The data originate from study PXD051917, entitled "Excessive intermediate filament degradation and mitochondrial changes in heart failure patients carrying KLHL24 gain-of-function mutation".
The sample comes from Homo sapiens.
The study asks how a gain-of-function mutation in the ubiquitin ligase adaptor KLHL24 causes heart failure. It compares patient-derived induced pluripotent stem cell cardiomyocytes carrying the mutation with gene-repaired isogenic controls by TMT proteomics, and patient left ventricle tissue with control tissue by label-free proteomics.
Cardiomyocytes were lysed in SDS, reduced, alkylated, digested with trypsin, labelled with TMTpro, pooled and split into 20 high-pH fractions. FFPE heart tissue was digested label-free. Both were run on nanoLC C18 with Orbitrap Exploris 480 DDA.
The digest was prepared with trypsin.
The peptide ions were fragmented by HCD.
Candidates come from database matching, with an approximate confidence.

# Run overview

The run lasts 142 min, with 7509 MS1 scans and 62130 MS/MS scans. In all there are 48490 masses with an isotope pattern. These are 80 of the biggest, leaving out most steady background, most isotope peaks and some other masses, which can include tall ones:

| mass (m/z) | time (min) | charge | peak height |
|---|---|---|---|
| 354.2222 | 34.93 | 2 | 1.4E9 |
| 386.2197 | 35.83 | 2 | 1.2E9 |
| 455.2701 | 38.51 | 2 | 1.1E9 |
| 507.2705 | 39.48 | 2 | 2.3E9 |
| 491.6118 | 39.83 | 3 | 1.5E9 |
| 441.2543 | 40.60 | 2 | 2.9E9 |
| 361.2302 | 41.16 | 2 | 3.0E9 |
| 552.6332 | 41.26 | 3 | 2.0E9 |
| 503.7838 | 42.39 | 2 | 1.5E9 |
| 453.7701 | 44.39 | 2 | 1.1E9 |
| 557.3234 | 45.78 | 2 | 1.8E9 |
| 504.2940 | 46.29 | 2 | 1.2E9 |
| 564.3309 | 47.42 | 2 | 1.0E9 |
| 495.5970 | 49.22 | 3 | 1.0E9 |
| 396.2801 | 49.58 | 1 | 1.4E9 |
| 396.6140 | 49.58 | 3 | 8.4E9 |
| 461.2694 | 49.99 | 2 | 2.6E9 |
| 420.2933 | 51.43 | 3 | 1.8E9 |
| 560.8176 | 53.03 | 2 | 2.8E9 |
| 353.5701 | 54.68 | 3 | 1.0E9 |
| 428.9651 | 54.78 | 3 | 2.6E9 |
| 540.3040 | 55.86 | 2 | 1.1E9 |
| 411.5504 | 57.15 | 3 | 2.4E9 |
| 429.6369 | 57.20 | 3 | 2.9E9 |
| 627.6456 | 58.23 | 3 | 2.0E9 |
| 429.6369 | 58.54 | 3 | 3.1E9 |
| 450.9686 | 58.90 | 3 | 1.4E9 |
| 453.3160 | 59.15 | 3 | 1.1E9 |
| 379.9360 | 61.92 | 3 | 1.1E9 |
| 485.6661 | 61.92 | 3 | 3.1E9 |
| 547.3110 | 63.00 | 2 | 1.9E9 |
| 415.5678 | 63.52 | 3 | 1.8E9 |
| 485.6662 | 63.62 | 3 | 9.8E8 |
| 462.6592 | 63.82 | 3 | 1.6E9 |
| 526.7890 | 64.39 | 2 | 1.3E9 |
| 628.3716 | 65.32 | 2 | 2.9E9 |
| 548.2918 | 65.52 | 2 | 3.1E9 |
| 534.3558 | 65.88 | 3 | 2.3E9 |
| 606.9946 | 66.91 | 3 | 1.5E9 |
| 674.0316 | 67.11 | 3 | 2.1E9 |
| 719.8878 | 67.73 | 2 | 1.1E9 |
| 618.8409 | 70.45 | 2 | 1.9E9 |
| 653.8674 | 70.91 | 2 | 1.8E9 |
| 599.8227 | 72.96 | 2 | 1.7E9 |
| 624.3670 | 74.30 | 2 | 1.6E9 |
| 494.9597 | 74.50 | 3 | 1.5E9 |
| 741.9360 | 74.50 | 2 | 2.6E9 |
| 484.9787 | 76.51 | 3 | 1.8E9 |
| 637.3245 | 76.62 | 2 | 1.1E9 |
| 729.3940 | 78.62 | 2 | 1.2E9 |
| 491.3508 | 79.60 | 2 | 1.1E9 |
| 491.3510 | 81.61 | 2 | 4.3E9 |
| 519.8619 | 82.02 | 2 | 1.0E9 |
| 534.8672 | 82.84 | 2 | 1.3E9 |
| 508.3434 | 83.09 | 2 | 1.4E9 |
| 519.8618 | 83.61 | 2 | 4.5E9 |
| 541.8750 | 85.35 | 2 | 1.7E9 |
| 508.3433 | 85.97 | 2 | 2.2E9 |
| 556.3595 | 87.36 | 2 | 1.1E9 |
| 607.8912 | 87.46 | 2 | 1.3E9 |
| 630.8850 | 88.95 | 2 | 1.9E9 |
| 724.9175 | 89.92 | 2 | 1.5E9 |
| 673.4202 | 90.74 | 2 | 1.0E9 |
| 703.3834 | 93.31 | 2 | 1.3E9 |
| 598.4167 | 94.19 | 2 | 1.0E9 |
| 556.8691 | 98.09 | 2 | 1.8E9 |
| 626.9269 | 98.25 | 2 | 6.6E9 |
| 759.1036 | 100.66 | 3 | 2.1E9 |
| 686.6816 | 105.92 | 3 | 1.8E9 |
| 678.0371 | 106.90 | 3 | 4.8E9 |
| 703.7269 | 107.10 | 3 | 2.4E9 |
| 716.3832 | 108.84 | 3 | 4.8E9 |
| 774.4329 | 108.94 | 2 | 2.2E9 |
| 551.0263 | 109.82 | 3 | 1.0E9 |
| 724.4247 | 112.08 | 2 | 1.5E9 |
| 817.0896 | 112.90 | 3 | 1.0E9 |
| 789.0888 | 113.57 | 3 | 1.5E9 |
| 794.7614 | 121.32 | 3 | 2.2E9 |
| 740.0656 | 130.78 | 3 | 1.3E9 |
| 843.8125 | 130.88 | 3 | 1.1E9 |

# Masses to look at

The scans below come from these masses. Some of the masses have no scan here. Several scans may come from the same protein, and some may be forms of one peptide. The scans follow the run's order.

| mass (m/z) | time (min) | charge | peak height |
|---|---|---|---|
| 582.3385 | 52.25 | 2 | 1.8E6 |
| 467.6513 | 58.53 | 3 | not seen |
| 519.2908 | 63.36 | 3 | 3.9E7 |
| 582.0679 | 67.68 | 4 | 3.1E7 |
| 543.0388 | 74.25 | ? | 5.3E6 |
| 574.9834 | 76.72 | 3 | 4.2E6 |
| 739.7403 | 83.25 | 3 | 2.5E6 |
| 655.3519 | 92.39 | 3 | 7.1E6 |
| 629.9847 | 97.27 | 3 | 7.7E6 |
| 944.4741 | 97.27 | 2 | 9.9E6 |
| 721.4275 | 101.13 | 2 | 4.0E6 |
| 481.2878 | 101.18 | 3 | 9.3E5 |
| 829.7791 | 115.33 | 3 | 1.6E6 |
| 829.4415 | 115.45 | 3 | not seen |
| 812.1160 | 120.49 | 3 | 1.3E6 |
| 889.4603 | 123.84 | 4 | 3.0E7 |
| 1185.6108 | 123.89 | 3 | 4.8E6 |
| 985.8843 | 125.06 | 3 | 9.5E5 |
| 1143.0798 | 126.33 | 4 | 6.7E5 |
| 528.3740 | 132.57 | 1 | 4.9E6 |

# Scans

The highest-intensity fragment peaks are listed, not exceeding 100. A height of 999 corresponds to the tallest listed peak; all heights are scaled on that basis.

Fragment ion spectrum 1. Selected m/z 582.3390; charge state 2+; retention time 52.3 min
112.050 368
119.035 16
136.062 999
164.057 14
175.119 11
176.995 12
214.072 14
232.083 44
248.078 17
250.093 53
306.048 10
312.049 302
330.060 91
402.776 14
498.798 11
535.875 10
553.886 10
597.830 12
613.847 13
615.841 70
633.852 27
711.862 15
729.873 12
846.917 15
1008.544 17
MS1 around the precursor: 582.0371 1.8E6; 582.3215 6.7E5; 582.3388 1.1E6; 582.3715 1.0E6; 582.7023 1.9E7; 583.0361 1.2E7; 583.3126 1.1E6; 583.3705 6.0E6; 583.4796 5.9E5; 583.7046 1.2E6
Assignment: (+304.21)-QEAIATAR
Match probability: 0.60
Also possible: none
Protein: 2-(3-amino-3-carboxypropyl)histidine synthase subunit 1 (DPH1, Q9BZG8), if the peptide is right
Marked peaks: [(175.119, "y(1)")]

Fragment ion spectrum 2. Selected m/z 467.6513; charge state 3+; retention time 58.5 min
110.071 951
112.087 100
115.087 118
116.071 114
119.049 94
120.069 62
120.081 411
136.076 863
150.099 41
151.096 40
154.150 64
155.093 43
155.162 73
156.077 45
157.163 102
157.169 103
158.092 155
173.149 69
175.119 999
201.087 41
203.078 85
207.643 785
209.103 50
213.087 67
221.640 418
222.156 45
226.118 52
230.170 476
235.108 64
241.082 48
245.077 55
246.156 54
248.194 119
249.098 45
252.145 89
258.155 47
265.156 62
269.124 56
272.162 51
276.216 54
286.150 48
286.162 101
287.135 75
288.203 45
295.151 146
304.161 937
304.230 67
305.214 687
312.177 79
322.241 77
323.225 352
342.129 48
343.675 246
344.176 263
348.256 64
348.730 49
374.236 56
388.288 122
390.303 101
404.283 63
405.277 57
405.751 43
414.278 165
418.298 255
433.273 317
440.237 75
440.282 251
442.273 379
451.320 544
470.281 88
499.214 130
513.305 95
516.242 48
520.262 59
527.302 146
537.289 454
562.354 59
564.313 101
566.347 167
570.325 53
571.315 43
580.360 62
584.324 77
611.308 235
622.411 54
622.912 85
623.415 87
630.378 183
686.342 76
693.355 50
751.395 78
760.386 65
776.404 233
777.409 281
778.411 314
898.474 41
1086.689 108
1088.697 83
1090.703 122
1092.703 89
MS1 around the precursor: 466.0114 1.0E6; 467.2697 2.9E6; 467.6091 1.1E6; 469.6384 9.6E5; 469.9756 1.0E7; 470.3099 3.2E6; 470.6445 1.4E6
Assignment: no reliable match

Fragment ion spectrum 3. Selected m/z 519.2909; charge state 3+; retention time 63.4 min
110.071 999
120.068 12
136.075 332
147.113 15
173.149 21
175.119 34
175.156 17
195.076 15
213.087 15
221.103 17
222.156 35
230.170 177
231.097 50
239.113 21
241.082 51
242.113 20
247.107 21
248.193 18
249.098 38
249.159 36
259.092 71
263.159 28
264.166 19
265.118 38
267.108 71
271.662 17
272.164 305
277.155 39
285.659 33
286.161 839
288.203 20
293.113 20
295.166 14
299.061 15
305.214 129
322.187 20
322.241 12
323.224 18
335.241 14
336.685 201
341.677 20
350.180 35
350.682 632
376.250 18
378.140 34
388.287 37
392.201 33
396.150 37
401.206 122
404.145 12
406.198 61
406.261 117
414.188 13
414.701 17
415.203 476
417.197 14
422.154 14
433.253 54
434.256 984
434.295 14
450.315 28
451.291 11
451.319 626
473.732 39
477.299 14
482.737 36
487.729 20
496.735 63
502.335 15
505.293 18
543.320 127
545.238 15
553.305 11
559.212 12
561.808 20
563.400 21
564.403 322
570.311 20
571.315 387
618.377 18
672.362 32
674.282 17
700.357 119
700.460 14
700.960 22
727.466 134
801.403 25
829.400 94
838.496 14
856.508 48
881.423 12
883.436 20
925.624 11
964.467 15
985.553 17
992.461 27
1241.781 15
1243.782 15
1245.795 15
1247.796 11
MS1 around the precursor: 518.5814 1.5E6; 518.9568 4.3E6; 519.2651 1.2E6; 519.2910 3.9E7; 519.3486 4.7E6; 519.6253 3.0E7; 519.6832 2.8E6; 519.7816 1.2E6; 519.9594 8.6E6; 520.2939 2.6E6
Assignment: (+304.21)-EHEEYLK(+304.21)
Match probability: 0.99
Also possible: none
Protein: DDRGK domain-containing protein 1 (DDRGK1, Q96HY6)
Marked peaks: [(451.319, "y(1)"), (564.403, "y(2)"), (727.466, "y(3)"), (856.508, "y(4)"), (985.553, "y(5)"), (561.808, "y(6)²⁺"), (434.256, "b(1)"), (571.315, "b(2)"), (286.161, "b(2)²⁺"), (700.357, "b(3)"), (350.682, "b(3)²⁺"), (829.400, "b(4)"), (415.203, "b(4)²⁺"), (992.461, "b(5)"), (496.735, "b(5)²⁺"), (434.295, "y(1)-NH3"), (838.496, "y(4)-H2O"), (553.305, "b(2)-H2O"), (277.155, "b(2)-H2O²⁺"), (341.677, "b(3)-H2O²⁺"), (406.198, "b(4)-H2O²⁺"), (487.729, "b(5)-H2O²⁺"), (406.261, "a(1)"), (543.320, "a(2)"), (672.362, "a(3)"), (801.403, "a(4)"), (964.467, "a(5)"), (231.097, "int(EE-CO)"), (239.113, "int(HE-CO)"), (241.082, "int(EE-H2O)"), (249.098, "int(HE-H2O)"), (259.092, "int(EE)"), (265.118, "int(EY-CO)"), (267.108, "int(HE)"), (293.113, "int(EY)"), (378.140, "int(HEE-H2O)"), (396.150, "int(HEE)"), (404.145, "int(EEY-H2O)"), (422.154, "int(EEY)"), (559.212, "int(HEEY)"), (110.071, "immonium H"), (136.075, "immonium Y"), (305.214, "cleaved tag")]

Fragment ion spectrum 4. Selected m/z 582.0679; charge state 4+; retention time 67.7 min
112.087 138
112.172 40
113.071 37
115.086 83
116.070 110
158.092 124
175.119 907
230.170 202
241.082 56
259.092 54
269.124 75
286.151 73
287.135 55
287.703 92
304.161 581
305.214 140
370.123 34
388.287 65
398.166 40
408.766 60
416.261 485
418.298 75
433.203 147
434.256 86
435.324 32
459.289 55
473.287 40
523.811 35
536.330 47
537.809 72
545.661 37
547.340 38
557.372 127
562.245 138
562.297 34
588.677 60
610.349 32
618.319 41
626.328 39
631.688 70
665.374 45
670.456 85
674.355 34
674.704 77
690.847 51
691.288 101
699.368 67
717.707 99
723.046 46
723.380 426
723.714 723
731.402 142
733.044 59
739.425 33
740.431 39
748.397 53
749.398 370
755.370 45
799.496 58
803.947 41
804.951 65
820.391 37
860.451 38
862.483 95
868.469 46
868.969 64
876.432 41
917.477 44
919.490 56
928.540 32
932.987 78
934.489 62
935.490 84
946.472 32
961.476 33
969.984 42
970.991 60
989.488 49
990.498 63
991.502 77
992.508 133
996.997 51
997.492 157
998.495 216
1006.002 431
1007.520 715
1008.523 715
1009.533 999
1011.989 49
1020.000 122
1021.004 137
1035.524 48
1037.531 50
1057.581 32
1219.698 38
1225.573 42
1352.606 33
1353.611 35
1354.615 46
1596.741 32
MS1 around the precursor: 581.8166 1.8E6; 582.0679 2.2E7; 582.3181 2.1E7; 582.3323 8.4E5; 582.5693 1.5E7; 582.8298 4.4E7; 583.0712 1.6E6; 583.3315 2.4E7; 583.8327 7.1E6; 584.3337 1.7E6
Assignment: (+304.21)-LRLEEEQK(+304.21)EEEER
Match probability: 0.99
Also possible: none
Protein: DDRGK domain-containing protein 1 (DDRGK1, Q96HY6)
Marked peaks: [(175.119, "y(1)"), (304.161, "y(2)"), (433.203, "y(3)"), (562.245, "y(4)"), (691.288, "y(5)"), (562.297, "y(6)²⁺"), (626.328, "y(7)²⁺"), (690.847, "y(8)²⁺"), (755.370, "y(9)²⁺"), (876.432, "y(11)²⁺"), (418.298, "b(1)"), (287.703, "b(2)²⁺"), (408.766, "b(4)²⁺"), (473.287, "b(5)²⁺"), (537.809, "b(6)²⁺"), (545.661, "b(8)³⁺"), (588.677, "b(9)³⁺"), (631.688, "b(10)³⁺"), (674.704, "b(11)³⁺"), (158.092, "y(1)-NH3"), (286.151, "y(2)-H2O"), (287.135, "y(2)-NH3"), (557.372, "b(2)-NH3"), (670.456, "b(3)-NH3"), (799.496, "b(4)-NH3"), (928.540, "b(5)-NH3"), (1057.581, "b(6)-NH3"), (112.087, "immonium R-NH3"), (305.214, "cleaved tag")]

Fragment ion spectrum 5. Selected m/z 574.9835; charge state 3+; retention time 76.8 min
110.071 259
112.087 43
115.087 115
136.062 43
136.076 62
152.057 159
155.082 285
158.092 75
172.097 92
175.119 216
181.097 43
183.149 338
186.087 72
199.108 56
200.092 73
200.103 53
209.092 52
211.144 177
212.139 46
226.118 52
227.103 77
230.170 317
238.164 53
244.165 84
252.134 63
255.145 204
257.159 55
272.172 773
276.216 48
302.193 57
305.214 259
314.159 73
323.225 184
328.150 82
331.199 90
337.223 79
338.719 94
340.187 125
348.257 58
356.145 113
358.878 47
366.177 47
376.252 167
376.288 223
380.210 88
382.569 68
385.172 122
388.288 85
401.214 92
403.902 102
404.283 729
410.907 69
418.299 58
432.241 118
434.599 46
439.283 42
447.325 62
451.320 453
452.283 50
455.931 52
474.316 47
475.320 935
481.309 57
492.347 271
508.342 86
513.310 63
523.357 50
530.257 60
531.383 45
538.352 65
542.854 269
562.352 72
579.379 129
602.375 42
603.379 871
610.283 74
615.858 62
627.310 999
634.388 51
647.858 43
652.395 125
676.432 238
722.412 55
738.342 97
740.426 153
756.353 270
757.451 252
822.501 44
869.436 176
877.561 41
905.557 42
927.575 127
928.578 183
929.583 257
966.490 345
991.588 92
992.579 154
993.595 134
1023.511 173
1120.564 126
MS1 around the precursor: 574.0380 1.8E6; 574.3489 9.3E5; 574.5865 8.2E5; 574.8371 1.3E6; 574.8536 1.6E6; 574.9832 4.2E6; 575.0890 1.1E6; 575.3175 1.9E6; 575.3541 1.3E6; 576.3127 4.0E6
Assignment: (+304.21)-VAQPGPLEPEEPR
Match probability: 0.99
Also possible: none
Protein: DDRGK domain-containing protein 1 (DDRGK1, Q96HY6)
Marked peaks: [(175.119, "y(1)"), (272.172, "y(2)"), (401.214, "y(3)"), (530.257, "y(4)"), (627.310, "y(5)"), (314.159, "y(5)²⁺"), (756.353, "y(6)"), (869.436, "y(7)"), (966.490, "y(8)"), (1023.511, "y(9)"), (1120.564, "y(10)"), (404.283, "b(1)"), (475.320, "b(2)"), (603.379, "b(3)"), (757.451, "b(5)"), (158.092, "y(1)-NH3"), (255.145, "y(2)-NH3"), (610.283, "y(5)-NH3"), (738.342, "y(6)-H2O"), (740.426, "b(5)-NH3"), (376.288, "a(1)"), (447.325, "a(2)"), (155.082, "int(PG)"), (183.149, "int(PL-CO)"), (199.108, "int(EP-CO)"), (200.103, "int(AQ)"), (209.092, "int(EP-H2O)"), (211.144, "int(PL)"), (226.118, "int(QP)"), (227.103, "int(EP)"), (252.134, "int(PGP)"), (340.187, "int(PLE)"), (356.145, "int(EPE)"), (112.087, "immonium R-NH3"), (305.214, "cleaved tag")]

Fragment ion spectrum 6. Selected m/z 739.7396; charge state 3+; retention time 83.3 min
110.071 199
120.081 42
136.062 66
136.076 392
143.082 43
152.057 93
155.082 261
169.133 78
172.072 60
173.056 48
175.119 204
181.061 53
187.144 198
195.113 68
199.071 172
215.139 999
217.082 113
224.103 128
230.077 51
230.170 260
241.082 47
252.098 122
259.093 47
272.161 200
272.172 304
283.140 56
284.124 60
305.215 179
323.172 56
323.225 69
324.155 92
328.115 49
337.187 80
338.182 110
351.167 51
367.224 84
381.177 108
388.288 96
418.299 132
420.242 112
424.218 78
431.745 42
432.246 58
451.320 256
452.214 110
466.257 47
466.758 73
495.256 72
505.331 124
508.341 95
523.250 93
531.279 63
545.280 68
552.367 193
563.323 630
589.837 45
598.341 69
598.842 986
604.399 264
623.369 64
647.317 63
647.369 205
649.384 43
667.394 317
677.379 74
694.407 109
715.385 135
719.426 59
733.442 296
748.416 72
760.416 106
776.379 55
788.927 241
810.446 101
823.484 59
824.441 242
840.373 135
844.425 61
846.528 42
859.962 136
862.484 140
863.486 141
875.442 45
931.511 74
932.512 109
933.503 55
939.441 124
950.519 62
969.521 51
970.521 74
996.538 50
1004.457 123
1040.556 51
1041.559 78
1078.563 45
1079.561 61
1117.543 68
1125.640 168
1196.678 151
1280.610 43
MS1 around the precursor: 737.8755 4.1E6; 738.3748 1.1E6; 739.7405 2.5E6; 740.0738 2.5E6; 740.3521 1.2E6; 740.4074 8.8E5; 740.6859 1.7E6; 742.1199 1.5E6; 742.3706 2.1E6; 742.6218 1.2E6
Assignment: (+304.21)-DGK(+304.21)TDAPPEGAALNGPV
Match probability: 0.99
Also possible: none
Protein: Serine/threonine-protein phosphatase 6 regulatory subunit 2 (PPP6R2, O75170)
Marked peaks: [(215.139, "y(2)"), (272.161, "y(3)"), (420.242, "b(1)"), (1125.640, "b(5)"), (563.323, "b(5)²⁺"), (1196.678, "b(6)"), (598.842, "b(6)²⁺"), (647.369, "b(7)²⁺"), (760.416, "b(9)²⁺"), (788.927, "b(10)²⁺"), (824.441, "b(11)²⁺"), (859.962, "b(12)²⁺"), (589.837, "b(6)-H2O²⁺"), (1041.559, "b(16)-H2O²⁺"), (284.124, "int(DAP)"), (324.155, "int(PPE)"), (381.177, "int(DAPP)"), (452.214, "int(PPEGA)"), (523.250, "int(PPEGAA)"), (649.384, "int(K(+304.21)TD)"), (305.215, "cleaved tag")]
Likely also present: (+304.21)-LSVEESEAAGDGVDTK(+304.21)/3 at m/z 739.06, with y(1) 451.320, b(2) 505.331, y(2) 552.367, b(3) 604.399, y(3) 667.394, b(4) 733.442, y(5) 823.484, b(5) 862.484, b(7) 1078.563

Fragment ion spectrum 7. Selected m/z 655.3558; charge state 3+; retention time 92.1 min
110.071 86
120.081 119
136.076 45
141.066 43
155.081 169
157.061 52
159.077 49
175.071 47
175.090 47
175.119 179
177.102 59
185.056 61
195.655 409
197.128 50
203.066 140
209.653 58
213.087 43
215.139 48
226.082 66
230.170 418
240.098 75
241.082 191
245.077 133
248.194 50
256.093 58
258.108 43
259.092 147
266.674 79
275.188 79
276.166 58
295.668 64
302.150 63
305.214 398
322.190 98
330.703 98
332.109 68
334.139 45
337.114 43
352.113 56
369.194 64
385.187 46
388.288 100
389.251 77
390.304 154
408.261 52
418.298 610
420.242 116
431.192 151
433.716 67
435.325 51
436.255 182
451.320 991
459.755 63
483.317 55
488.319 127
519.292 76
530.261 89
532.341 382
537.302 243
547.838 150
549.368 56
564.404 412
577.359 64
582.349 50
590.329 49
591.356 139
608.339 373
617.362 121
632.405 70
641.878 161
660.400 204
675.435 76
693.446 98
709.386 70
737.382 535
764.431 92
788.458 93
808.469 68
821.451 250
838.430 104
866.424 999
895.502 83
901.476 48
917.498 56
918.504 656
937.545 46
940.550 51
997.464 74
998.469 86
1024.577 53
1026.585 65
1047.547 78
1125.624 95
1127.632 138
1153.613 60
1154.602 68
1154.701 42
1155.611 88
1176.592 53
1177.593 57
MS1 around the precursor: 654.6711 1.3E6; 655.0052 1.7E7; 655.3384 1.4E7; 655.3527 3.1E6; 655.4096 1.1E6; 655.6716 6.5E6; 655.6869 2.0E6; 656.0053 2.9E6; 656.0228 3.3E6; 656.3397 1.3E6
Assignment: (+304.21)-INQQEEPGFEVITR
Match probability: 0.90
Also possible: none
Protein: TBC1 domain family member 15 (TBC1D15, Q8TC07)
Marked peaks: [(175.119, "y(1)"), (276.166, "y(2)"), (389.251, "y(3)"), (488.319, "y(4)"), (617.362, "y(5)"), (764.431, "y(6)"), (821.451, "y(7)"), (918.504, "y(8)"), (459.755, "y(8)²⁺"), (1047.547, "y(9)"), (1176.592, "y(10)"), (418.298, "b(1)"), (532.341, "b(2)"), (660.400, "b(3)"), (788.458, "b(4)"), (917.498, "b(5)"), (901.476, "y(8)-NH3"), (390.304, "a(1)"), (632.405, "a(3)"), (302.150, "int(PGF)"), (334.139, "int(GFE)"), (431.192, "int(EPGF)"), (530.261, "int(PGFEV)"), (120.081, "immonium F"), (305.214, "cleaved tag"), (1177.593, "y(10) M+1")]
Likely also present: (+304.21)-MTAEEMASDELK(+304.21)/3 at m/z 655.01, with y(1) 451.320, b(2) 537.302, y(2) 564.404, b(3) 608.339, y(3) 693.446, b(4) 737.382, y(4) 808.469, b(5) 866.424, y(5) 895.502, b(6) 997.464

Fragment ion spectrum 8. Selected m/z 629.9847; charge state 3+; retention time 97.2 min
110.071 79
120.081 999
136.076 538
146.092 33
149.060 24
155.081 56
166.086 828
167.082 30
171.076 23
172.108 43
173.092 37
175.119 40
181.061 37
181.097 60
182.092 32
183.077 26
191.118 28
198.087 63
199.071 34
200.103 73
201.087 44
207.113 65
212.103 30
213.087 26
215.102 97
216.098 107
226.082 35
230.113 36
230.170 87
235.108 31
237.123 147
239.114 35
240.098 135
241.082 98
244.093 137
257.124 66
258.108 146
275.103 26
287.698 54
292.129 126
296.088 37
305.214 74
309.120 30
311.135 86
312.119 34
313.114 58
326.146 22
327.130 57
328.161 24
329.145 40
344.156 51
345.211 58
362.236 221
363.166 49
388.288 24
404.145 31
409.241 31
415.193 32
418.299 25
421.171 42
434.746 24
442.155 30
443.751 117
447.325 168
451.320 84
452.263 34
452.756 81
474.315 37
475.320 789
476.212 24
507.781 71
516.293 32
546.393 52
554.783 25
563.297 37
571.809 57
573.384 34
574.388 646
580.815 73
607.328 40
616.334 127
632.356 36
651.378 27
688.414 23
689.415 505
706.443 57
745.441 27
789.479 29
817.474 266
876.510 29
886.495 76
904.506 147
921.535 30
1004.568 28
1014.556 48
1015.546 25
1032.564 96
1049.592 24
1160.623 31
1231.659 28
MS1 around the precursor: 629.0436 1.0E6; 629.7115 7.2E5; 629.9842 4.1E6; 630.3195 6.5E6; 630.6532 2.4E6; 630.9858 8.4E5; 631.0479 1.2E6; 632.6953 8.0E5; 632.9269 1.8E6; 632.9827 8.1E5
Assignment: (+304.21)-GIVDQSQQAYQEAF
Match probability: 0.99
Also possible: none
Protein: 14-3-3 protein zeta/delta (YWHAZ, P63104)
Marked peaks: [(166.086, "y(1)"), (237.123, "y(2)"), (362.236, "b(1)"), (475.320, "b(2)"), (574.388, "b(3)"), (689.415, "b(4)"), (817.474, "b(5)"), (904.506, "b(6)"), (1032.564, "b(7)"), (1160.623, "b(8)"), (1231.659, "b(9)"), (476.212, "y(4)-H2O"), (886.495, "b(6)-H2O"), (1014.556, "b(7)-H2O"), (1015.546, "b(7)-NH3"), (447.325, "a(2)"), (546.393, "a(3)"), (789.479, "a(5)"), (876.510, "a(6)"), (1004.568, "a(7)"), (172.108, "int(QA-CO)"), (173.092, "int(EA-CO)"), (183.077, "int(EA-H2O)"), (198.087, "int(QS-H2O)"), (200.103, "int(QA)"), (201.087, "int(EA)"), (207.113, "int(AY-CO)"), (215.102, "int(VD)"), (216.098, "int(QS)"), (230.113, "int(QE-CO)"), (235.108, "int(AY)"), (240.098, "int(QE-H2O)"), (244.093, "int(DQ)"), (257.124, "int(QQ)"), (258.108, "int(QE)"), (292.129, "int(YQ)"), (311.135, "int(QEA-H2O)"), (326.146, "int(QSQ-H2O)"), (328.161, "int(QQA)"), (329.145, "int(QEA)"), (344.156, "int(QSQ)"), (363.166, "int(QAY)"), (415.193, "int(SQQA)"), (421.171, "int(YQE)"), (120.081, "immonium F"), (136.076, "immonium Y"), (305.214, "cleaved tag")]

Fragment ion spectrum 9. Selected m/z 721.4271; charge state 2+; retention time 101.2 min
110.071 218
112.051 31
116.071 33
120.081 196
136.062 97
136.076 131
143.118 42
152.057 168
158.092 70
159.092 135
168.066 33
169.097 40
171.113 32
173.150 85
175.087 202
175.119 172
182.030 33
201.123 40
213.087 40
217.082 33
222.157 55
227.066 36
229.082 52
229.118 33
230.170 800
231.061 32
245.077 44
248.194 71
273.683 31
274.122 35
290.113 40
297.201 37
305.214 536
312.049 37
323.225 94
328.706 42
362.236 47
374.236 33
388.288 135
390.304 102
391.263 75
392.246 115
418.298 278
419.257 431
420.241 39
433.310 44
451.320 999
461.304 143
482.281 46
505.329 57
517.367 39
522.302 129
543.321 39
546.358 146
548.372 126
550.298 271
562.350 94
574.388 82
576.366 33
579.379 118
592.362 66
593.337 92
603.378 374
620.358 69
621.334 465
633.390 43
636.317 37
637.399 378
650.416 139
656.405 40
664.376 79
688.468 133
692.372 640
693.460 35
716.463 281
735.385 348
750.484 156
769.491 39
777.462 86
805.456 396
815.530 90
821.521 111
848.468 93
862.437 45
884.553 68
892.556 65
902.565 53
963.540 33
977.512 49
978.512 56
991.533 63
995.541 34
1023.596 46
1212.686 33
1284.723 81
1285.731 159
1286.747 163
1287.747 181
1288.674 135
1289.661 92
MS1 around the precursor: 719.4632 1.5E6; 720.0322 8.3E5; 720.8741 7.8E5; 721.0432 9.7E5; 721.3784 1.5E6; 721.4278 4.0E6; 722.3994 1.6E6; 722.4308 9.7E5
Assignment: (+304.21)-NMAALWK(+304.21)
Match probability: 0.99
Also possible: none
Protein: Pyruvate dehydrogenase E1 component subunit alpha, somatic form, mitochondrial (PDHA1, P08559) (or a close relative)
Marked peaks: [(451.320, "y(1)"), (637.399, "y(2)"), (750.484, "y(3)"), (821.521, "y(4)"), (892.556, "y(5)"), (1023.596, "y(6)"), (419.257, "b(1)"), (550.298, "b(2)"), (621.334, "b(3)"), (692.372, "b(4)"), (805.456, "b(5)"), (991.533, "b(6)"), (433.310, "y(1)-H2O"), (391.263, "a(1)"), (522.302, "a(2)"), (593.337, "a(3)"), (664.376, "a(4)"), (777.462, "a(5)"), (963.540, "a(6)"), (274.122, "int(MAA)"), (159.092, "immonium W"), (305.214, "cleaved tag")]

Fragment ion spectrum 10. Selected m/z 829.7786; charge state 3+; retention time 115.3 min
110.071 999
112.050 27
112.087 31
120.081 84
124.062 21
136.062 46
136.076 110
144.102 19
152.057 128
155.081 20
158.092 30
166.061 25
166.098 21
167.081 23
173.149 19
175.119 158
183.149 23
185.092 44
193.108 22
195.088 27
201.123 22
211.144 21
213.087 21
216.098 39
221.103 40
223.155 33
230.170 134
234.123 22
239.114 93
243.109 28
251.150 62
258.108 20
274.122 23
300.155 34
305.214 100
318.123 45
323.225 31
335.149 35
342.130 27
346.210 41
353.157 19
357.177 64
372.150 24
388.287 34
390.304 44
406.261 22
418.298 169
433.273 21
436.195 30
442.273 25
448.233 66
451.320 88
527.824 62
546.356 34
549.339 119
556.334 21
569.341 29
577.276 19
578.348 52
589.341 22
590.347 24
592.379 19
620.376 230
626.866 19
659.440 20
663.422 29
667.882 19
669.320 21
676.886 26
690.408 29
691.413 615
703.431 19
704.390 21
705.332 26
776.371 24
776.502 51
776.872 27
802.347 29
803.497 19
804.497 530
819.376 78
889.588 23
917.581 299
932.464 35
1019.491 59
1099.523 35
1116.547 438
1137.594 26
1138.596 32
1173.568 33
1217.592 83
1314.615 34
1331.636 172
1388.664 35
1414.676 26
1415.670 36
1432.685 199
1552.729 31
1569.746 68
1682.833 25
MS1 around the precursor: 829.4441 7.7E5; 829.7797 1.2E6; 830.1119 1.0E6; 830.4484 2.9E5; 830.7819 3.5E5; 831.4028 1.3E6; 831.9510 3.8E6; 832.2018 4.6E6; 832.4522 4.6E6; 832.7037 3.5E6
Assignment: (+304.21)-LMAALLHTNTPSINQELC(+57.02)R isolated at M+1
Match probability: 0.99
Also possible: none
Protein: Serine/threonine-protein phosphatase 6 regulatory subunit 2 (PPP6R2, O75170)
Marked peaks: [(175.119, "y(1)"), (335.149, "y(2)"), (448.233, "y(3)"), (577.276, "y(4)"), (705.332, "y(5)"), (819.376, "y(6)"), (932.464, "y(7)"), (1019.491, "y(8)"), (1116.547, "y(9)"), (1217.592, "y(10)"), (1331.636, "y(11)"), (1432.685, "y(12)"), (1569.746, "y(13)"), (1682.833, "y(14)"), (418.298, "b(1)"), (549.339, "b(2)"), (620.376, "b(3)"), (691.413, "b(4)"), (804.497, "b(5)"), (917.581, "b(6)"), (527.824, "b(7)²⁺"), (578.348, "b(8)²⁺"), (158.092, "y(1)-NH3"), (318.123, "y(2)-NH3"), (802.347, "y(6)-NH3"), (1099.523, "y(9)-NH3"), (1314.615, "y(11)-NH3"), (1414.676, "y(12)-H2O"), (1415.670, "y(12)-NH3"), (1552.729, "y(13)-NH3"), (776.371, "y(13)-H2O²⁺"), (569.341, "b(8)-H2O²⁺"), (676.886, "b(10)-H2O²⁺"), (390.304, "a(1)"), (592.379, "a(3)"), (663.422, "a(4)"), (776.502, "a(5)"), (889.588, "a(6)"), (167.081, "int(PS-H2O)"), (185.092, "int(PS)"), (201.123, "int(SI)"), (216.098, "int(TN)"), (221.103, "int(HT-H2O)"), (223.155, "int(LH-CO)"), (239.114, "int(HT)"), (243.109, "int(NQ)"), (251.150, "int(LH)"), (258.108, "int(QE)"), (274.122, "int(LC(+57.02))"), (353.157, "int(HTN)"), (372.150, "int(NQE)"), (669.320, "int(PSINQE)"), (110.071, "immonium H"), (112.087, "immonium R-NH3"), (305.214, "cleaved tag"), (776.872, "y(13)-H2O²⁺ M+1")]

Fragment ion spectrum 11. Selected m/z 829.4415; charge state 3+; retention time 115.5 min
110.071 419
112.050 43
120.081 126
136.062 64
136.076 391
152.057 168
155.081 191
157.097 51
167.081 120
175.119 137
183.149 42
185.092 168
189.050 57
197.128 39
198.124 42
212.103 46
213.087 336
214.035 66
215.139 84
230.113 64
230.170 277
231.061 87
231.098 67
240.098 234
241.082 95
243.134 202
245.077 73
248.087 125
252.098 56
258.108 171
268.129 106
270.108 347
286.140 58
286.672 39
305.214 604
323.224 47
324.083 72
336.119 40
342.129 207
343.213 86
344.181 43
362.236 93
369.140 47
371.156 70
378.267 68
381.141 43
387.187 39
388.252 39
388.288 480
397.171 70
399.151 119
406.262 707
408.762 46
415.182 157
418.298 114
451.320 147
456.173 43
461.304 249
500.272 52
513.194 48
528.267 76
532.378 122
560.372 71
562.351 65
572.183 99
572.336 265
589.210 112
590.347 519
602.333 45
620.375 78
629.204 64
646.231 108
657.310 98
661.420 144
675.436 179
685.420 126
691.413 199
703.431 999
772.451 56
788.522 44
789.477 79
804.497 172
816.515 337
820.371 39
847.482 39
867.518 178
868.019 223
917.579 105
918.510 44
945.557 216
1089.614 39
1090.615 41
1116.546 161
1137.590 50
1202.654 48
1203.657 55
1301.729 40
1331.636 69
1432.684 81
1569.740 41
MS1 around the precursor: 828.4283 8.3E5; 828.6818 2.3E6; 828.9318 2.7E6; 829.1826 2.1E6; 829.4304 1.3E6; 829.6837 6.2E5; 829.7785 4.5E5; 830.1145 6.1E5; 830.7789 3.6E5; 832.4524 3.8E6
Assignment: (+304.21)-LMAALLHTNTPSINQELC(+57.02)R
Match probability: 0.65
Also possible: none
Protein: Serine/threonine-protein phosphatase 6 regulatory subunit 2 (PPP6R2, O75170), if the peptide is right
Marked peaks: [(175.119, "y(1)"), (1116.546, "y(9)"), (1331.636, "y(11)"), (1432.684, "y(12)"), (1569.740, "y(13)"), (418.298, "b(1)"), (620.375, "b(3)"), (691.413, "b(4)"), (804.497, "b(5)"), (917.579, "b(6)"), (657.310, "y(11)-H2O²⁺"), (110.071, "immonium H"), (305.214, "cleaved tag")]

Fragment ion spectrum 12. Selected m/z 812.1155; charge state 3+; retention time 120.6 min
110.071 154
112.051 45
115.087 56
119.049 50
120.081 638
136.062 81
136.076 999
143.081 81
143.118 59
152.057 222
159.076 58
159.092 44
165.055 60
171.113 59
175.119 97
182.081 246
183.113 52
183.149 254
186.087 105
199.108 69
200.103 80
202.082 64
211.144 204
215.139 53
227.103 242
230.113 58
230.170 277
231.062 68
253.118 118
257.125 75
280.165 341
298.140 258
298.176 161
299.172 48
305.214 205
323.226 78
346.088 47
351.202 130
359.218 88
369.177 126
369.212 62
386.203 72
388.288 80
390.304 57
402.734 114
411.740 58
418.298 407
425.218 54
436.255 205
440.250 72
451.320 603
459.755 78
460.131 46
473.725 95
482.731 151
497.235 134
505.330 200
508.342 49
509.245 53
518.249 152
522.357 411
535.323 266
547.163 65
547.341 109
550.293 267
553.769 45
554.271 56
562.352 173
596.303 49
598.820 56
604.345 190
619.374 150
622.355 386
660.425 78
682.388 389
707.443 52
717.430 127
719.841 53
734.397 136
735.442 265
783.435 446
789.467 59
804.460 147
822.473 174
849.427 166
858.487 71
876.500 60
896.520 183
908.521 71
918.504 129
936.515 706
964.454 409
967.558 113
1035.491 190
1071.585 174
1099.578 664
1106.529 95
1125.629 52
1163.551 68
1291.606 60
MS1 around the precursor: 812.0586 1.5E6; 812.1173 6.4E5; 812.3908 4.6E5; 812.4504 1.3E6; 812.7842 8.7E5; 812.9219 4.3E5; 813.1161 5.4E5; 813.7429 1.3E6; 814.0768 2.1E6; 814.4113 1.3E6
Assignment: (+304.21)-MVSISNYPLSAALTC(+57.02)AK(+304.21)
Match probability: 0.99
Also possible: none
Protein: Ribosomal RNA small subunit methyltransferase NEP1 (EMG1, Q92979)
Marked peaks: [(451.320, "y(1)"), (522.357, "y(2)"), (682.388, "y(3)"), (783.435, "y(4)"), (896.520, "y(5)"), (967.558, "y(6)"), (1125.629, "y(8)"), (436.255, "b(1)"), (535.323, "b(2)"), (622.355, "b(3)"), (735.442, "b(4)"), (822.473, "b(5)"), (936.515, "b(6)"), (1099.578, "b(7)"), (505.330, "y(2)-NH3"), (440.250, "y(5)-NH3²⁺"), (604.345, "b(3)-H2O"), (717.430, "b(4)-H2O"), (804.460, "b(5)-H2O"), (918.504, "b(6)-H2O"), (707.443, "a(4)"), (908.521, "a(6)"), (1071.585, "a(7)"), (115.087, "int(AA-CO)"), (143.081, "int(AA)"), (159.076, "int(SA)"), (183.149, "int(PL-CO)"), (202.082, "int(SN)"), (211.144, "int(PL)"), (215.139, "int(LT)"), (230.113, "int(SAA)"), (280.165, "int(PLS-H2O)"), (298.176, "int(PLS)"), (369.212, "int(PLSA)"), (136.076, "immonium Y"), (305.214, "cleaved tag")]

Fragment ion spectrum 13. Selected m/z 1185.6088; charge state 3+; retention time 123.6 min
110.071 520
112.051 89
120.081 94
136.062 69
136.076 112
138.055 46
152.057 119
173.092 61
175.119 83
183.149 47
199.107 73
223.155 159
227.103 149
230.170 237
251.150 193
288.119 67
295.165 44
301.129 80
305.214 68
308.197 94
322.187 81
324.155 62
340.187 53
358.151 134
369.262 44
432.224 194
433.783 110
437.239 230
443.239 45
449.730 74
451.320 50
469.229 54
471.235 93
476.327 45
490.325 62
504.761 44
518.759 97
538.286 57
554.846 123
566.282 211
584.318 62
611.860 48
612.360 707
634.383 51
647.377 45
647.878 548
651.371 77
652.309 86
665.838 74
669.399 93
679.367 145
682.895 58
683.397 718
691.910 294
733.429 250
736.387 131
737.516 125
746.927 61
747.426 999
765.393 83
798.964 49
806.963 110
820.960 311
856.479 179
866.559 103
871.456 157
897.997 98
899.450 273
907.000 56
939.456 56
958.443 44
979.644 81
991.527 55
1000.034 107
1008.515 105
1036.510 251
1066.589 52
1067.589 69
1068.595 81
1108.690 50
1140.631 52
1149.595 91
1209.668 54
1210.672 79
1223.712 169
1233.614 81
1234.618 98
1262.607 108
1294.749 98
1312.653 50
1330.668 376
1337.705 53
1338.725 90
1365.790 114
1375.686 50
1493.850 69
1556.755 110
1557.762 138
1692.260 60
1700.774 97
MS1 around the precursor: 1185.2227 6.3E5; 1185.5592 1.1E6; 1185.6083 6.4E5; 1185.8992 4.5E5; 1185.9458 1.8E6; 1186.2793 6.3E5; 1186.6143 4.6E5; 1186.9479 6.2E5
Assignment: (+304.21)-K(+304.21)EIEDAAQFATADPEPPLEELGYHIY
Match probability: 0.99
Also possible: none
Protein: Pyruvate dehydrogenase E1 component subunit alpha, somatic form, mitochondrial (PDHA1, P08559)
Marked peaks: [(295.165, "y(2)"), (432.224, "y(3)"), (652.309, "y(5)"), (765.393, "y(6)"), (1233.614, "y(10)"), (1330.668, "y(11)"), (665.838, "y(11)²⁺"), (1556.755, "y(13)"), (737.516, "b(1)"), (369.262, "b(1)²⁺"), (866.559, "b(2)"), (433.783, "b(2)²⁺"), (979.644, "b(3)"), (490.325, "b(3)²⁺"), (1108.690, "b(4)"), (554.846, "b(4)²⁺"), (1223.712, "b(5)"), (612.360, "b(5)²⁺"), (1294.749, "b(6)"), (647.878, "b(6)²⁺"), (1365.790, "b(7)"), (683.397, "b(7)²⁺"), (1493.850, "b(8)"), (747.426, "b(8)²⁺"), (820.960, "b(9)²⁺"), (856.479, "b(10)²⁺"), (907.000, "b(11)²⁺"), (1000.034, "b(13)²⁺"), (1312.653, "y(11)-H2O"), (897.997, "b(11)-H2O²⁺"), (991.527, "b(13)-NH3²⁺"), (173.092, "int(AT)"), (199.107, "int(PE-CO)"), (223.155, "int(HI-CO)"), (227.103, "int(PE)"), (251.150, "int(HI)"), (288.119, "int(TAD)"), (301.129, "int(YH)"), (308.197, "int(PPL)"), (324.155, "int(PEP)"), (340.187, "int(PLE)"), (358.151, "int(GYH)"), (437.239, "int(EPPL)"), (469.229, "int(PLEE)"), (471.235, "int(LGYH)"), (566.282, "int(PPLEE)"), (679.367, "int(PPLEEL)"), (110.071, "immonium H"), (120.081, "immonium F"), (136.076, "immonium Y"), (305.214, "cleaved tag"), (1234.618, "y(10) M+1"), (1557.762, "y(13) M+1")]

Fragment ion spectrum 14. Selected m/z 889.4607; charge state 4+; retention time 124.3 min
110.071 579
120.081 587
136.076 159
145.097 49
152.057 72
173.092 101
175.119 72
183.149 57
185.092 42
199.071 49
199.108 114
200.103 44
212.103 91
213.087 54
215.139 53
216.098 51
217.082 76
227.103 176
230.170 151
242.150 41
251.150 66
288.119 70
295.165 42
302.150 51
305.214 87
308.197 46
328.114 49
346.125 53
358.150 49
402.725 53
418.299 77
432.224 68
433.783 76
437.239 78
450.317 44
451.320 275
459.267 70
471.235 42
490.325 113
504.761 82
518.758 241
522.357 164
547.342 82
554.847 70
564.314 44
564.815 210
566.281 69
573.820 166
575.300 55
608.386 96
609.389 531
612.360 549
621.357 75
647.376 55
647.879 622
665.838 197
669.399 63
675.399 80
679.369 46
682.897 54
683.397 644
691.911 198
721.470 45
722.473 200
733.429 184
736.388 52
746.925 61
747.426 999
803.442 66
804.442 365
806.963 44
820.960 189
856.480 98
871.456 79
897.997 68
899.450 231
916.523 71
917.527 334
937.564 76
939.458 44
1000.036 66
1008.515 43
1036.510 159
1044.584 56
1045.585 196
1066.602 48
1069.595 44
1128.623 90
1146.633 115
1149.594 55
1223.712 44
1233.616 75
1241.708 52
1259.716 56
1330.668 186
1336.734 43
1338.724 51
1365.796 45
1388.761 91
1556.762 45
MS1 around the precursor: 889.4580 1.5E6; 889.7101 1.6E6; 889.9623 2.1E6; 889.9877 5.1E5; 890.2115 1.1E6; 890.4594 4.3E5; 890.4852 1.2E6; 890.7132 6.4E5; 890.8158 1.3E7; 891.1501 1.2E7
Same neutral mass as scan 13, at another charge. The peaks in common include scan 13's b(10)²⁺, b(13)²⁺, y(2), y(3), y(10), y(11), y(11)²⁺ and y(13).
Assignment: (+304.21)-K(+304.21)EIEDAAQFATADPEPPLEELGYHIY
Match probability: 0.99
Also possible: none
Protein: Pyruvate dehydrogenase E1 component subunit alpha, somatic form, mitochondrial (PDHA1, P08559)
Marked peaks: [(295.165, "y(2)"), (432.224, "y(3)"), (1233.616, "y(10)"), (1330.668, "y(11)"), (665.838, "y(11)²⁺"), (1556.762, "y(13)"), (433.783, "b(2)²⁺"), (490.325, "b(3)²⁺"), (554.847, "b(4)²⁺"), (1223.712, "b(5)"), (612.360, "b(5)²⁺"), (647.879, "b(6)²⁺"), (1365.796, "b(7)"), (683.397, "b(7)²⁺"), (747.426, "b(8)²⁺"), (820.960, "b(9)²⁺"), (856.480, "b(10)²⁺"), (1000.036, "b(13)²⁺"), (897.997, "b(11)-H2O²⁺"), (145.097, "int(AT-CO)"), (173.092, "int(AT)"), (185.092, "int(DP-CO)"), (199.108, "int(PE-CO)"), (200.103, "int(AQ)"), (213.087, "int(DP)"), (227.103, "int(PE)"), (251.150, "int(HI)"), (288.119, "int(TAD)"), (308.197, "int(PPL)"), (358.150, "int(GYH)"), (437.239, "int(EPPL)"), (471.235, "int(LGYH)"), (566.281, "int(PPLEE)"), (679.369, "int(PPLEEL)"), (110.071, "immonium H"), (120.081, "immonium F"), (136.076, "immonium Y"), (305.214, "cleaved tag")]

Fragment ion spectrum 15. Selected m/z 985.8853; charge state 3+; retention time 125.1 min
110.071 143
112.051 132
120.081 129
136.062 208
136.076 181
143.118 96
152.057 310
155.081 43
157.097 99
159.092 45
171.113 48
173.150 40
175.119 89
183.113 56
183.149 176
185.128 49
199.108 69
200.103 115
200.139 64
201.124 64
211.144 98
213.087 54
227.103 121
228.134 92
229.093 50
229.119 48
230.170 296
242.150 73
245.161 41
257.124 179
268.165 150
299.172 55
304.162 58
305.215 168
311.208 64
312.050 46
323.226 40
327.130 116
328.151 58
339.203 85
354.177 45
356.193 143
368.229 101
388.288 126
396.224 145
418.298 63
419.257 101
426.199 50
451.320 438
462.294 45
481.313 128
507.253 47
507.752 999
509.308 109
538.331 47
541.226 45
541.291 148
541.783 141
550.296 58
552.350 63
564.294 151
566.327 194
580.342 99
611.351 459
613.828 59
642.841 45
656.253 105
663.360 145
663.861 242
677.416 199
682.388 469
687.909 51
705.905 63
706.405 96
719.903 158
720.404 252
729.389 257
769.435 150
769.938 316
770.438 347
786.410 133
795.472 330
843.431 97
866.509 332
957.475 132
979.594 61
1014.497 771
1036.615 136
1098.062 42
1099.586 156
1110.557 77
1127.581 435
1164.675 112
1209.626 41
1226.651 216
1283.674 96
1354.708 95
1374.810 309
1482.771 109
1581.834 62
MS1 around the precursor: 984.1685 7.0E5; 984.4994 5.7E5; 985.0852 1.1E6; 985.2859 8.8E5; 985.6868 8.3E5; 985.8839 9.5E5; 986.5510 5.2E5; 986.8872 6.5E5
Assignment: (+304.21)-NFYGGNGIVGAQVPLGAGIALAC(+57.02)K(+304.21)
Match probability: 0.99
Also possible: none
Protein: Pyruvate dehydrogenase E1 component subunit alpha, somatic form, mitochondrial (PDHA1, P08559)
Marked peaks: [(451.320, "y(1)"), (611.351, "y(2)"), (682.388, "y(3)"), (795.472, "y(4)"), (866.509, "y(5)"), (979.594, "y(6)"), (1036.615, "y(7)"), (1164.675, "y(9)"), (1374.810, "y(11)"), (687.909, "y(11)²⁺"), (419.257, "b(1)"), (566.327, "b(2)"), (729.389, "b(3)"), (786.410, "b(4)"), (843.431, "b(5)"), (957.475, "b(6)"), (1014.497, "b(7)"), (1127.581, "b(8)"), (1226.651, "b(9)"), (1283.674, "b(10)"), (1354.708, "b(11)"), (1482.771, "b(12)"), (1581.834, "b(13)"), (1110.557, "b(8)-NH3"), (1209.626, "b(9)-NH3"), (538.331, "a(2)"), (1099.586, "a(8)"), (228.134, "int(VGA)"), (229.093, "int(GGN)"), (242.150, "int(LGA)"), (257.124, "int(GAQ)"), (268.165, "int(PLG)"), (299.172, "int(AQV)"), (339.203, "int(PLGA)"), (356.193, "int(VGAQ)"), (396.224, "int(AQVP)"), (509.308, "int(PLGAGI)"), (120.081, "immonium F"), (136.076, "immonium Y"), (305.215, "cleaved tag")]

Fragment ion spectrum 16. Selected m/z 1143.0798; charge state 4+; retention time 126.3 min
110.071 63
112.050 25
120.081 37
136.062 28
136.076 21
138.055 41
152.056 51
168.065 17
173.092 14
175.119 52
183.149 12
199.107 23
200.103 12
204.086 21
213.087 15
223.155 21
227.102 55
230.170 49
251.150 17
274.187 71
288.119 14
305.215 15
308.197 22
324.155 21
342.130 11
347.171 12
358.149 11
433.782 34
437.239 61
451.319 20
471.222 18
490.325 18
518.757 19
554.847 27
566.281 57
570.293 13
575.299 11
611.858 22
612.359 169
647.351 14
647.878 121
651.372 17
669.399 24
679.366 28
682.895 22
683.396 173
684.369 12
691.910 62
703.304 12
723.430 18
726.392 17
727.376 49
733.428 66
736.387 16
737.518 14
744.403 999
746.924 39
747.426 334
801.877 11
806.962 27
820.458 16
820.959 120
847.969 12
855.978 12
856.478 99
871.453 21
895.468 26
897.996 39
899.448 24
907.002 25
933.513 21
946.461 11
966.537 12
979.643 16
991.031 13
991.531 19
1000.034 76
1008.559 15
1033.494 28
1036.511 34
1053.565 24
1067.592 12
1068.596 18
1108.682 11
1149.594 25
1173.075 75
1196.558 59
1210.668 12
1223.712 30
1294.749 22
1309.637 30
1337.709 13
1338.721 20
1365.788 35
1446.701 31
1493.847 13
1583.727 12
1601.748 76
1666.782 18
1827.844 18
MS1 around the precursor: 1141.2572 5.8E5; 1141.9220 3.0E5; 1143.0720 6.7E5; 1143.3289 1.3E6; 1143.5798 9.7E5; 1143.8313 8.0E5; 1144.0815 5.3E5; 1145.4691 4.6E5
Against scan 14, this peptide measures about 1014.48 Da heavier. The peaks in common include scan 14's b(5)²⁺, b(6)²⁺, b(7), b(7)²⁺, b(8)²⁺, b(9)²⁺, b(10)²⁺ and b(13)²⁺. Shifted by that mass, divided by the ion's charge: that scan's y(2) to 1309.637 (y(11) here), y(3) to 1446.701 (y(12) here), y(11)²⁺ to 1173.075 (y(20)²⁺ here).
Assignment: (+304.21)-K(+304.21)EIEDAAQFATADPEPPLEELGYHIYSSDPPFEVR
Match probability: 0.99
Also possible: none
Protein: Pyruvate dehydrogenase E1 component subunit alpha, somatic form, mitochondrial (PDHA1, P08559)
Marked peaks: [(175.119, "y(1)"), (274.187, "y(2)"), (647.351, "y(5)"), (744.403, "y(6)"), (946.461, "y(8)"), (1033.494, "y(9)"), (1196.558, "y(10)"), (1309.637, "y(11)"), (1446.701, "y(12)"), (1666.782, "y(14)"), (1173.075, "y(20)²⁺"), (737.518, "b(1)"), (433.782, "b(2)²⁺"), (979.643, "b(3)"), (490.325, "b(3)²⁺"), (1108.682, "b(4)"), (554.847, "b(4)²⁺"), (1223.712, "b(5)"), (612.359, "b(5)²⁺"), (1294.749, "b(6)"), (647.878, "b(6)²⁺"), (1365.788, "b(7)"), (683.396, "b(7)²⁺"), (1493.847, "b(8)"), (747.426, "b(8)²⁺"), (820.959, "b(9)²⁺"), (856.478, "b(10)²⁺"), (907.002, "b(11)²⁺"), (1000.034, "b(13)²⁺"), (726.392, "y(6)-H2O"), (727.376, "y(6)-NH3"), (847.969, "b(10)-NH3²⁺"), (897.996, "b(11)-H2O²⁺"), (933.513, "b(12)-H2O²⁺"), (991.031, "b(13)-H2O²⁺"), (173.092, "int(AT)"), (199.107, "int(PE-CO)"), (200.103, "int(AQ)"), (213.087, "int(DP)"), (223.155, "int(HI-CO)"), (227.102, "int(PE)"), (251.150, "int(HI)"), (288.119, "int(TAD)"), (308.197, "int(PPL)"), (324.155, "int(PEP)"), (342.130, "int(DPE)"), (347.171, "int(AQF)"), (358.149, "int(GYH)"), (437.239, "int(EPPL)"), (471.222, "int(PPFE)"), (566.281, "int(PPLEE)"), (570.293, "int(PPFEV)"), (679.366, "int(PPLEEL)"), (110.071, "immonium H"), (120.081, "immonium F"), (136.076, "immonium Y"), (305.215, "cleaved tag"), (991.531, "b(13)-H2O²⁺ M+1")]

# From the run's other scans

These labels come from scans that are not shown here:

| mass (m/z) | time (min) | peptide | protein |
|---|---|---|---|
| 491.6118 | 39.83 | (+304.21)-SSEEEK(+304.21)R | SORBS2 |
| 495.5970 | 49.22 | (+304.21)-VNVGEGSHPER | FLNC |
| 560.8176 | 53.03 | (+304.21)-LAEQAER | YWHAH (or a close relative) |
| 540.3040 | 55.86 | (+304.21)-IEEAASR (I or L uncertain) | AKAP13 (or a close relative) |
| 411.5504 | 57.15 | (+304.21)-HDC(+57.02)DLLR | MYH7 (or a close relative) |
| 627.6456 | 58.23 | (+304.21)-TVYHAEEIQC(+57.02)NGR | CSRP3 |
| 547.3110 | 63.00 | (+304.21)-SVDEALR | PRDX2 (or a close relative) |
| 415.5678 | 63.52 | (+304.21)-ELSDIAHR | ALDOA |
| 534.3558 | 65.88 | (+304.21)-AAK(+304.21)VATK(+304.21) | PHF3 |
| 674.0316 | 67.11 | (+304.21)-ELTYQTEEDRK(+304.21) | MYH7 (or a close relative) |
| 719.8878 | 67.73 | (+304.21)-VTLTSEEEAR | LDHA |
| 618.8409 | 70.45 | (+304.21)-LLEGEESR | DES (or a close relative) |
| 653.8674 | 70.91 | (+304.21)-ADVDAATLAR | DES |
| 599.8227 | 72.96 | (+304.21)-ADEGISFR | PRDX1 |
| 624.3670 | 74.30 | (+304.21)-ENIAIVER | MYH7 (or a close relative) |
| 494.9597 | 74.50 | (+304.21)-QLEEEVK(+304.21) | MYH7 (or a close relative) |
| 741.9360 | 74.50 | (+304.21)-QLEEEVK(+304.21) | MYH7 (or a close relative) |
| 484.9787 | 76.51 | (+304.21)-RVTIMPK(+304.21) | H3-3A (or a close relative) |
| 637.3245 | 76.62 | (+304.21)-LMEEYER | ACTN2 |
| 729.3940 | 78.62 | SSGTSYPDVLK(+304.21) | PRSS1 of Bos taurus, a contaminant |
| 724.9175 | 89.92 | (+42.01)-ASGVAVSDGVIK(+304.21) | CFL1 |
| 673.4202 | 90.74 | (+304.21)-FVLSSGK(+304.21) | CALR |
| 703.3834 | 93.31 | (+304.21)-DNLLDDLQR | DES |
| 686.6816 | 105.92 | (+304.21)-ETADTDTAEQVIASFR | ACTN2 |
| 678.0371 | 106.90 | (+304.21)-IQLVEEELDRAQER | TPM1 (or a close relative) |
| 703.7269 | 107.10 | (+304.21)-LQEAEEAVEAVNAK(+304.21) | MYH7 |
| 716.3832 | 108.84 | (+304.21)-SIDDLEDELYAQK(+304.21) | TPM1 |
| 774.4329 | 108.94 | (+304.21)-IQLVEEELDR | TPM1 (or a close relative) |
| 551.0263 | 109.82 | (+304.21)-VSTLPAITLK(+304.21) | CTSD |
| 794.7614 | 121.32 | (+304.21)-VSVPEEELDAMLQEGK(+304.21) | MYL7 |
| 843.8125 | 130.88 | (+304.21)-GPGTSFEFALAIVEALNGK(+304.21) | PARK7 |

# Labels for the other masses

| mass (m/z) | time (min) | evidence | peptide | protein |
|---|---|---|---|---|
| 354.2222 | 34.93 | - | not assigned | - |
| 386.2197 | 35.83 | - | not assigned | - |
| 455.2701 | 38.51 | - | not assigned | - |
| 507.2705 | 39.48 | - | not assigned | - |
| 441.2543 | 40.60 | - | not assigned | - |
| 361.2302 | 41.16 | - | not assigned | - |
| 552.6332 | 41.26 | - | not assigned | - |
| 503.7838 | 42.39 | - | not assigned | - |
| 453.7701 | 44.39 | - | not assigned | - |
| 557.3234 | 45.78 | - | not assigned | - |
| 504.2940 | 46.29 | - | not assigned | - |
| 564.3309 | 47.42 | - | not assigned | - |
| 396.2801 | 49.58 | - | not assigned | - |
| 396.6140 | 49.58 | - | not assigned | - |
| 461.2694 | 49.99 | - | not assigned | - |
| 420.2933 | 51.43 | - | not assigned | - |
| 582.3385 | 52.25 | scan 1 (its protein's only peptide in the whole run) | (+304.21)-QEAIATAR (uncertain) | DPH1, if the peptide is right (rests on one peptide) |
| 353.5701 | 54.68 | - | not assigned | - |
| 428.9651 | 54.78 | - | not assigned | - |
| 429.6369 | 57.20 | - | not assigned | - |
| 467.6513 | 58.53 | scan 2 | not assigned | - |
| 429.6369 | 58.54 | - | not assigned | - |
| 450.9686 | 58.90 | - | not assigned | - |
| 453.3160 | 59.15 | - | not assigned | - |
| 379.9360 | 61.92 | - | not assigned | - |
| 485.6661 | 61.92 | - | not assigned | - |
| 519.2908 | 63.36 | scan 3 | (+304.21)-EHEEYLK(+304.21) | DDRGK1 |
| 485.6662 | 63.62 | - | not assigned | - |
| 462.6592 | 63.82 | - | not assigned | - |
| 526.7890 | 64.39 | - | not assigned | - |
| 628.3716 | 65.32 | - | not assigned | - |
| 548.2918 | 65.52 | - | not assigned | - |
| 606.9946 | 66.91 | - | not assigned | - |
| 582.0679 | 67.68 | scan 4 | (+304.21)-LRLEEEQK(+304.21)EEEER | DDRGK1 |
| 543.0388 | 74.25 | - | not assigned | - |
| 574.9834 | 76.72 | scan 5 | (+304.21)-VAQPGPLEPEEPR | DDRGK1 |
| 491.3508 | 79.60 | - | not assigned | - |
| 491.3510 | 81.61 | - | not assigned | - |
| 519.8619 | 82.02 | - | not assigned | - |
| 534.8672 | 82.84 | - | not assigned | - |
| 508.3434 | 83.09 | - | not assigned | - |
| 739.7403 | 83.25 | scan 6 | (+304.21)-DGK(+304.21)TDAPPEGAALNGPV | PPP6R2 |
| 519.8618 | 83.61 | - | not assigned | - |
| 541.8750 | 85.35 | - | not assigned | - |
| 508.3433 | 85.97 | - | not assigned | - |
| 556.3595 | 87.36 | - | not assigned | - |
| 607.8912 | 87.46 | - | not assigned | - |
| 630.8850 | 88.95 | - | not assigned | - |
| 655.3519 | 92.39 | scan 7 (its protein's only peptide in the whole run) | (+304.21)-INQQEEPGFEVITR | TBC1D15 (rests on one peptide) |
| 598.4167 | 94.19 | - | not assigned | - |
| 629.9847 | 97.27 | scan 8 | (+304.21)-GIVDQSQQAYQEAF | YWHAZ |
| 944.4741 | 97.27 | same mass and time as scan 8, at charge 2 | (+304.21)-GIVDQSQQAYQEAF | YWHAZ |
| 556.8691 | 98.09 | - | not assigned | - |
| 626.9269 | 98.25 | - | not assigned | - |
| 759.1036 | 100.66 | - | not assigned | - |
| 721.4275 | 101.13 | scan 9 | (+304.21)-NMAALWK(+304.21) | PDHA1 (or a close relative) |
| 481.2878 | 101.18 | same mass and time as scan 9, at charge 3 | (+304.21)-NMAALWK(+304.21) | PDHA1 (or a close relative) |
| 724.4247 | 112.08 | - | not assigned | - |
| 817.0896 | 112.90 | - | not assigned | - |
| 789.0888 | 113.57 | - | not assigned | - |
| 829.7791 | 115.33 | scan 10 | (+304.21)-LMAALLHTNTPSINQELC(+57.02)R isolated at M+1 | PPP6R2 |
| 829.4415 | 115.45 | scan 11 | (+304.21)-LMAALLHTNTPSINQELC(+57.02)R (uncertain) | PPP6R2, if the peptide is right |
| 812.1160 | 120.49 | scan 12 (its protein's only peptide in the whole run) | (+304.21)-MVSISNYPLSAALTC(+57.02)AK(+304.21) | EMG1 (rests on one peptide) |
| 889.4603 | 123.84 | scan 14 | (+304.21)-K(+304.21)EIEDAAQFATADPEPPLEELGYHIY | PDHA1 |
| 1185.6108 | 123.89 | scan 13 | (+304.21)-K(+304.21)EIEDAAQFATADPEPPLEELGYHIY | PDHA1 |
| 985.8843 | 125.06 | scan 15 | (+304.21)-NFYGGNGIVGAQVPLGAGIALAC(+57.02)K(+304.21) | PDHA1 |
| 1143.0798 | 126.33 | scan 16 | (+304.21)-K(+304.21)EIEDAAQFATADPEPPLEELGYHIYSSDPPFEVR | PDHA1 |
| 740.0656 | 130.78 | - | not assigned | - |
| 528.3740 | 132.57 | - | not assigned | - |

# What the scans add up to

- Scans 3, 4 and 5: 3 peptides of DDRGK domain-containing protein 1 (DDRGK1, Q96HY6). These scans cover residues 47-59, 163-175 and 185-191 of its 314 residues.
- Scans 6 and 10: 2 peptides of Serine/threonine-protein phosphatase 6 regulatory subunit 2 (PPP6R2, O75170). These scans cover residues 349-367 and 950-966 of its 966 residues. Scan 11 may belong here too.
- Scans 9, 13, 14, 15 and 16: 4 peptides of Pyruvate dehydrogenase E1 component subunit alpha, somatic form, mitochondrial (PDHA1, P08559). These scans cover residues 159-182, 209-215 and 344-378 of its 390 residues. 1 of the peptides could also come from a close relative.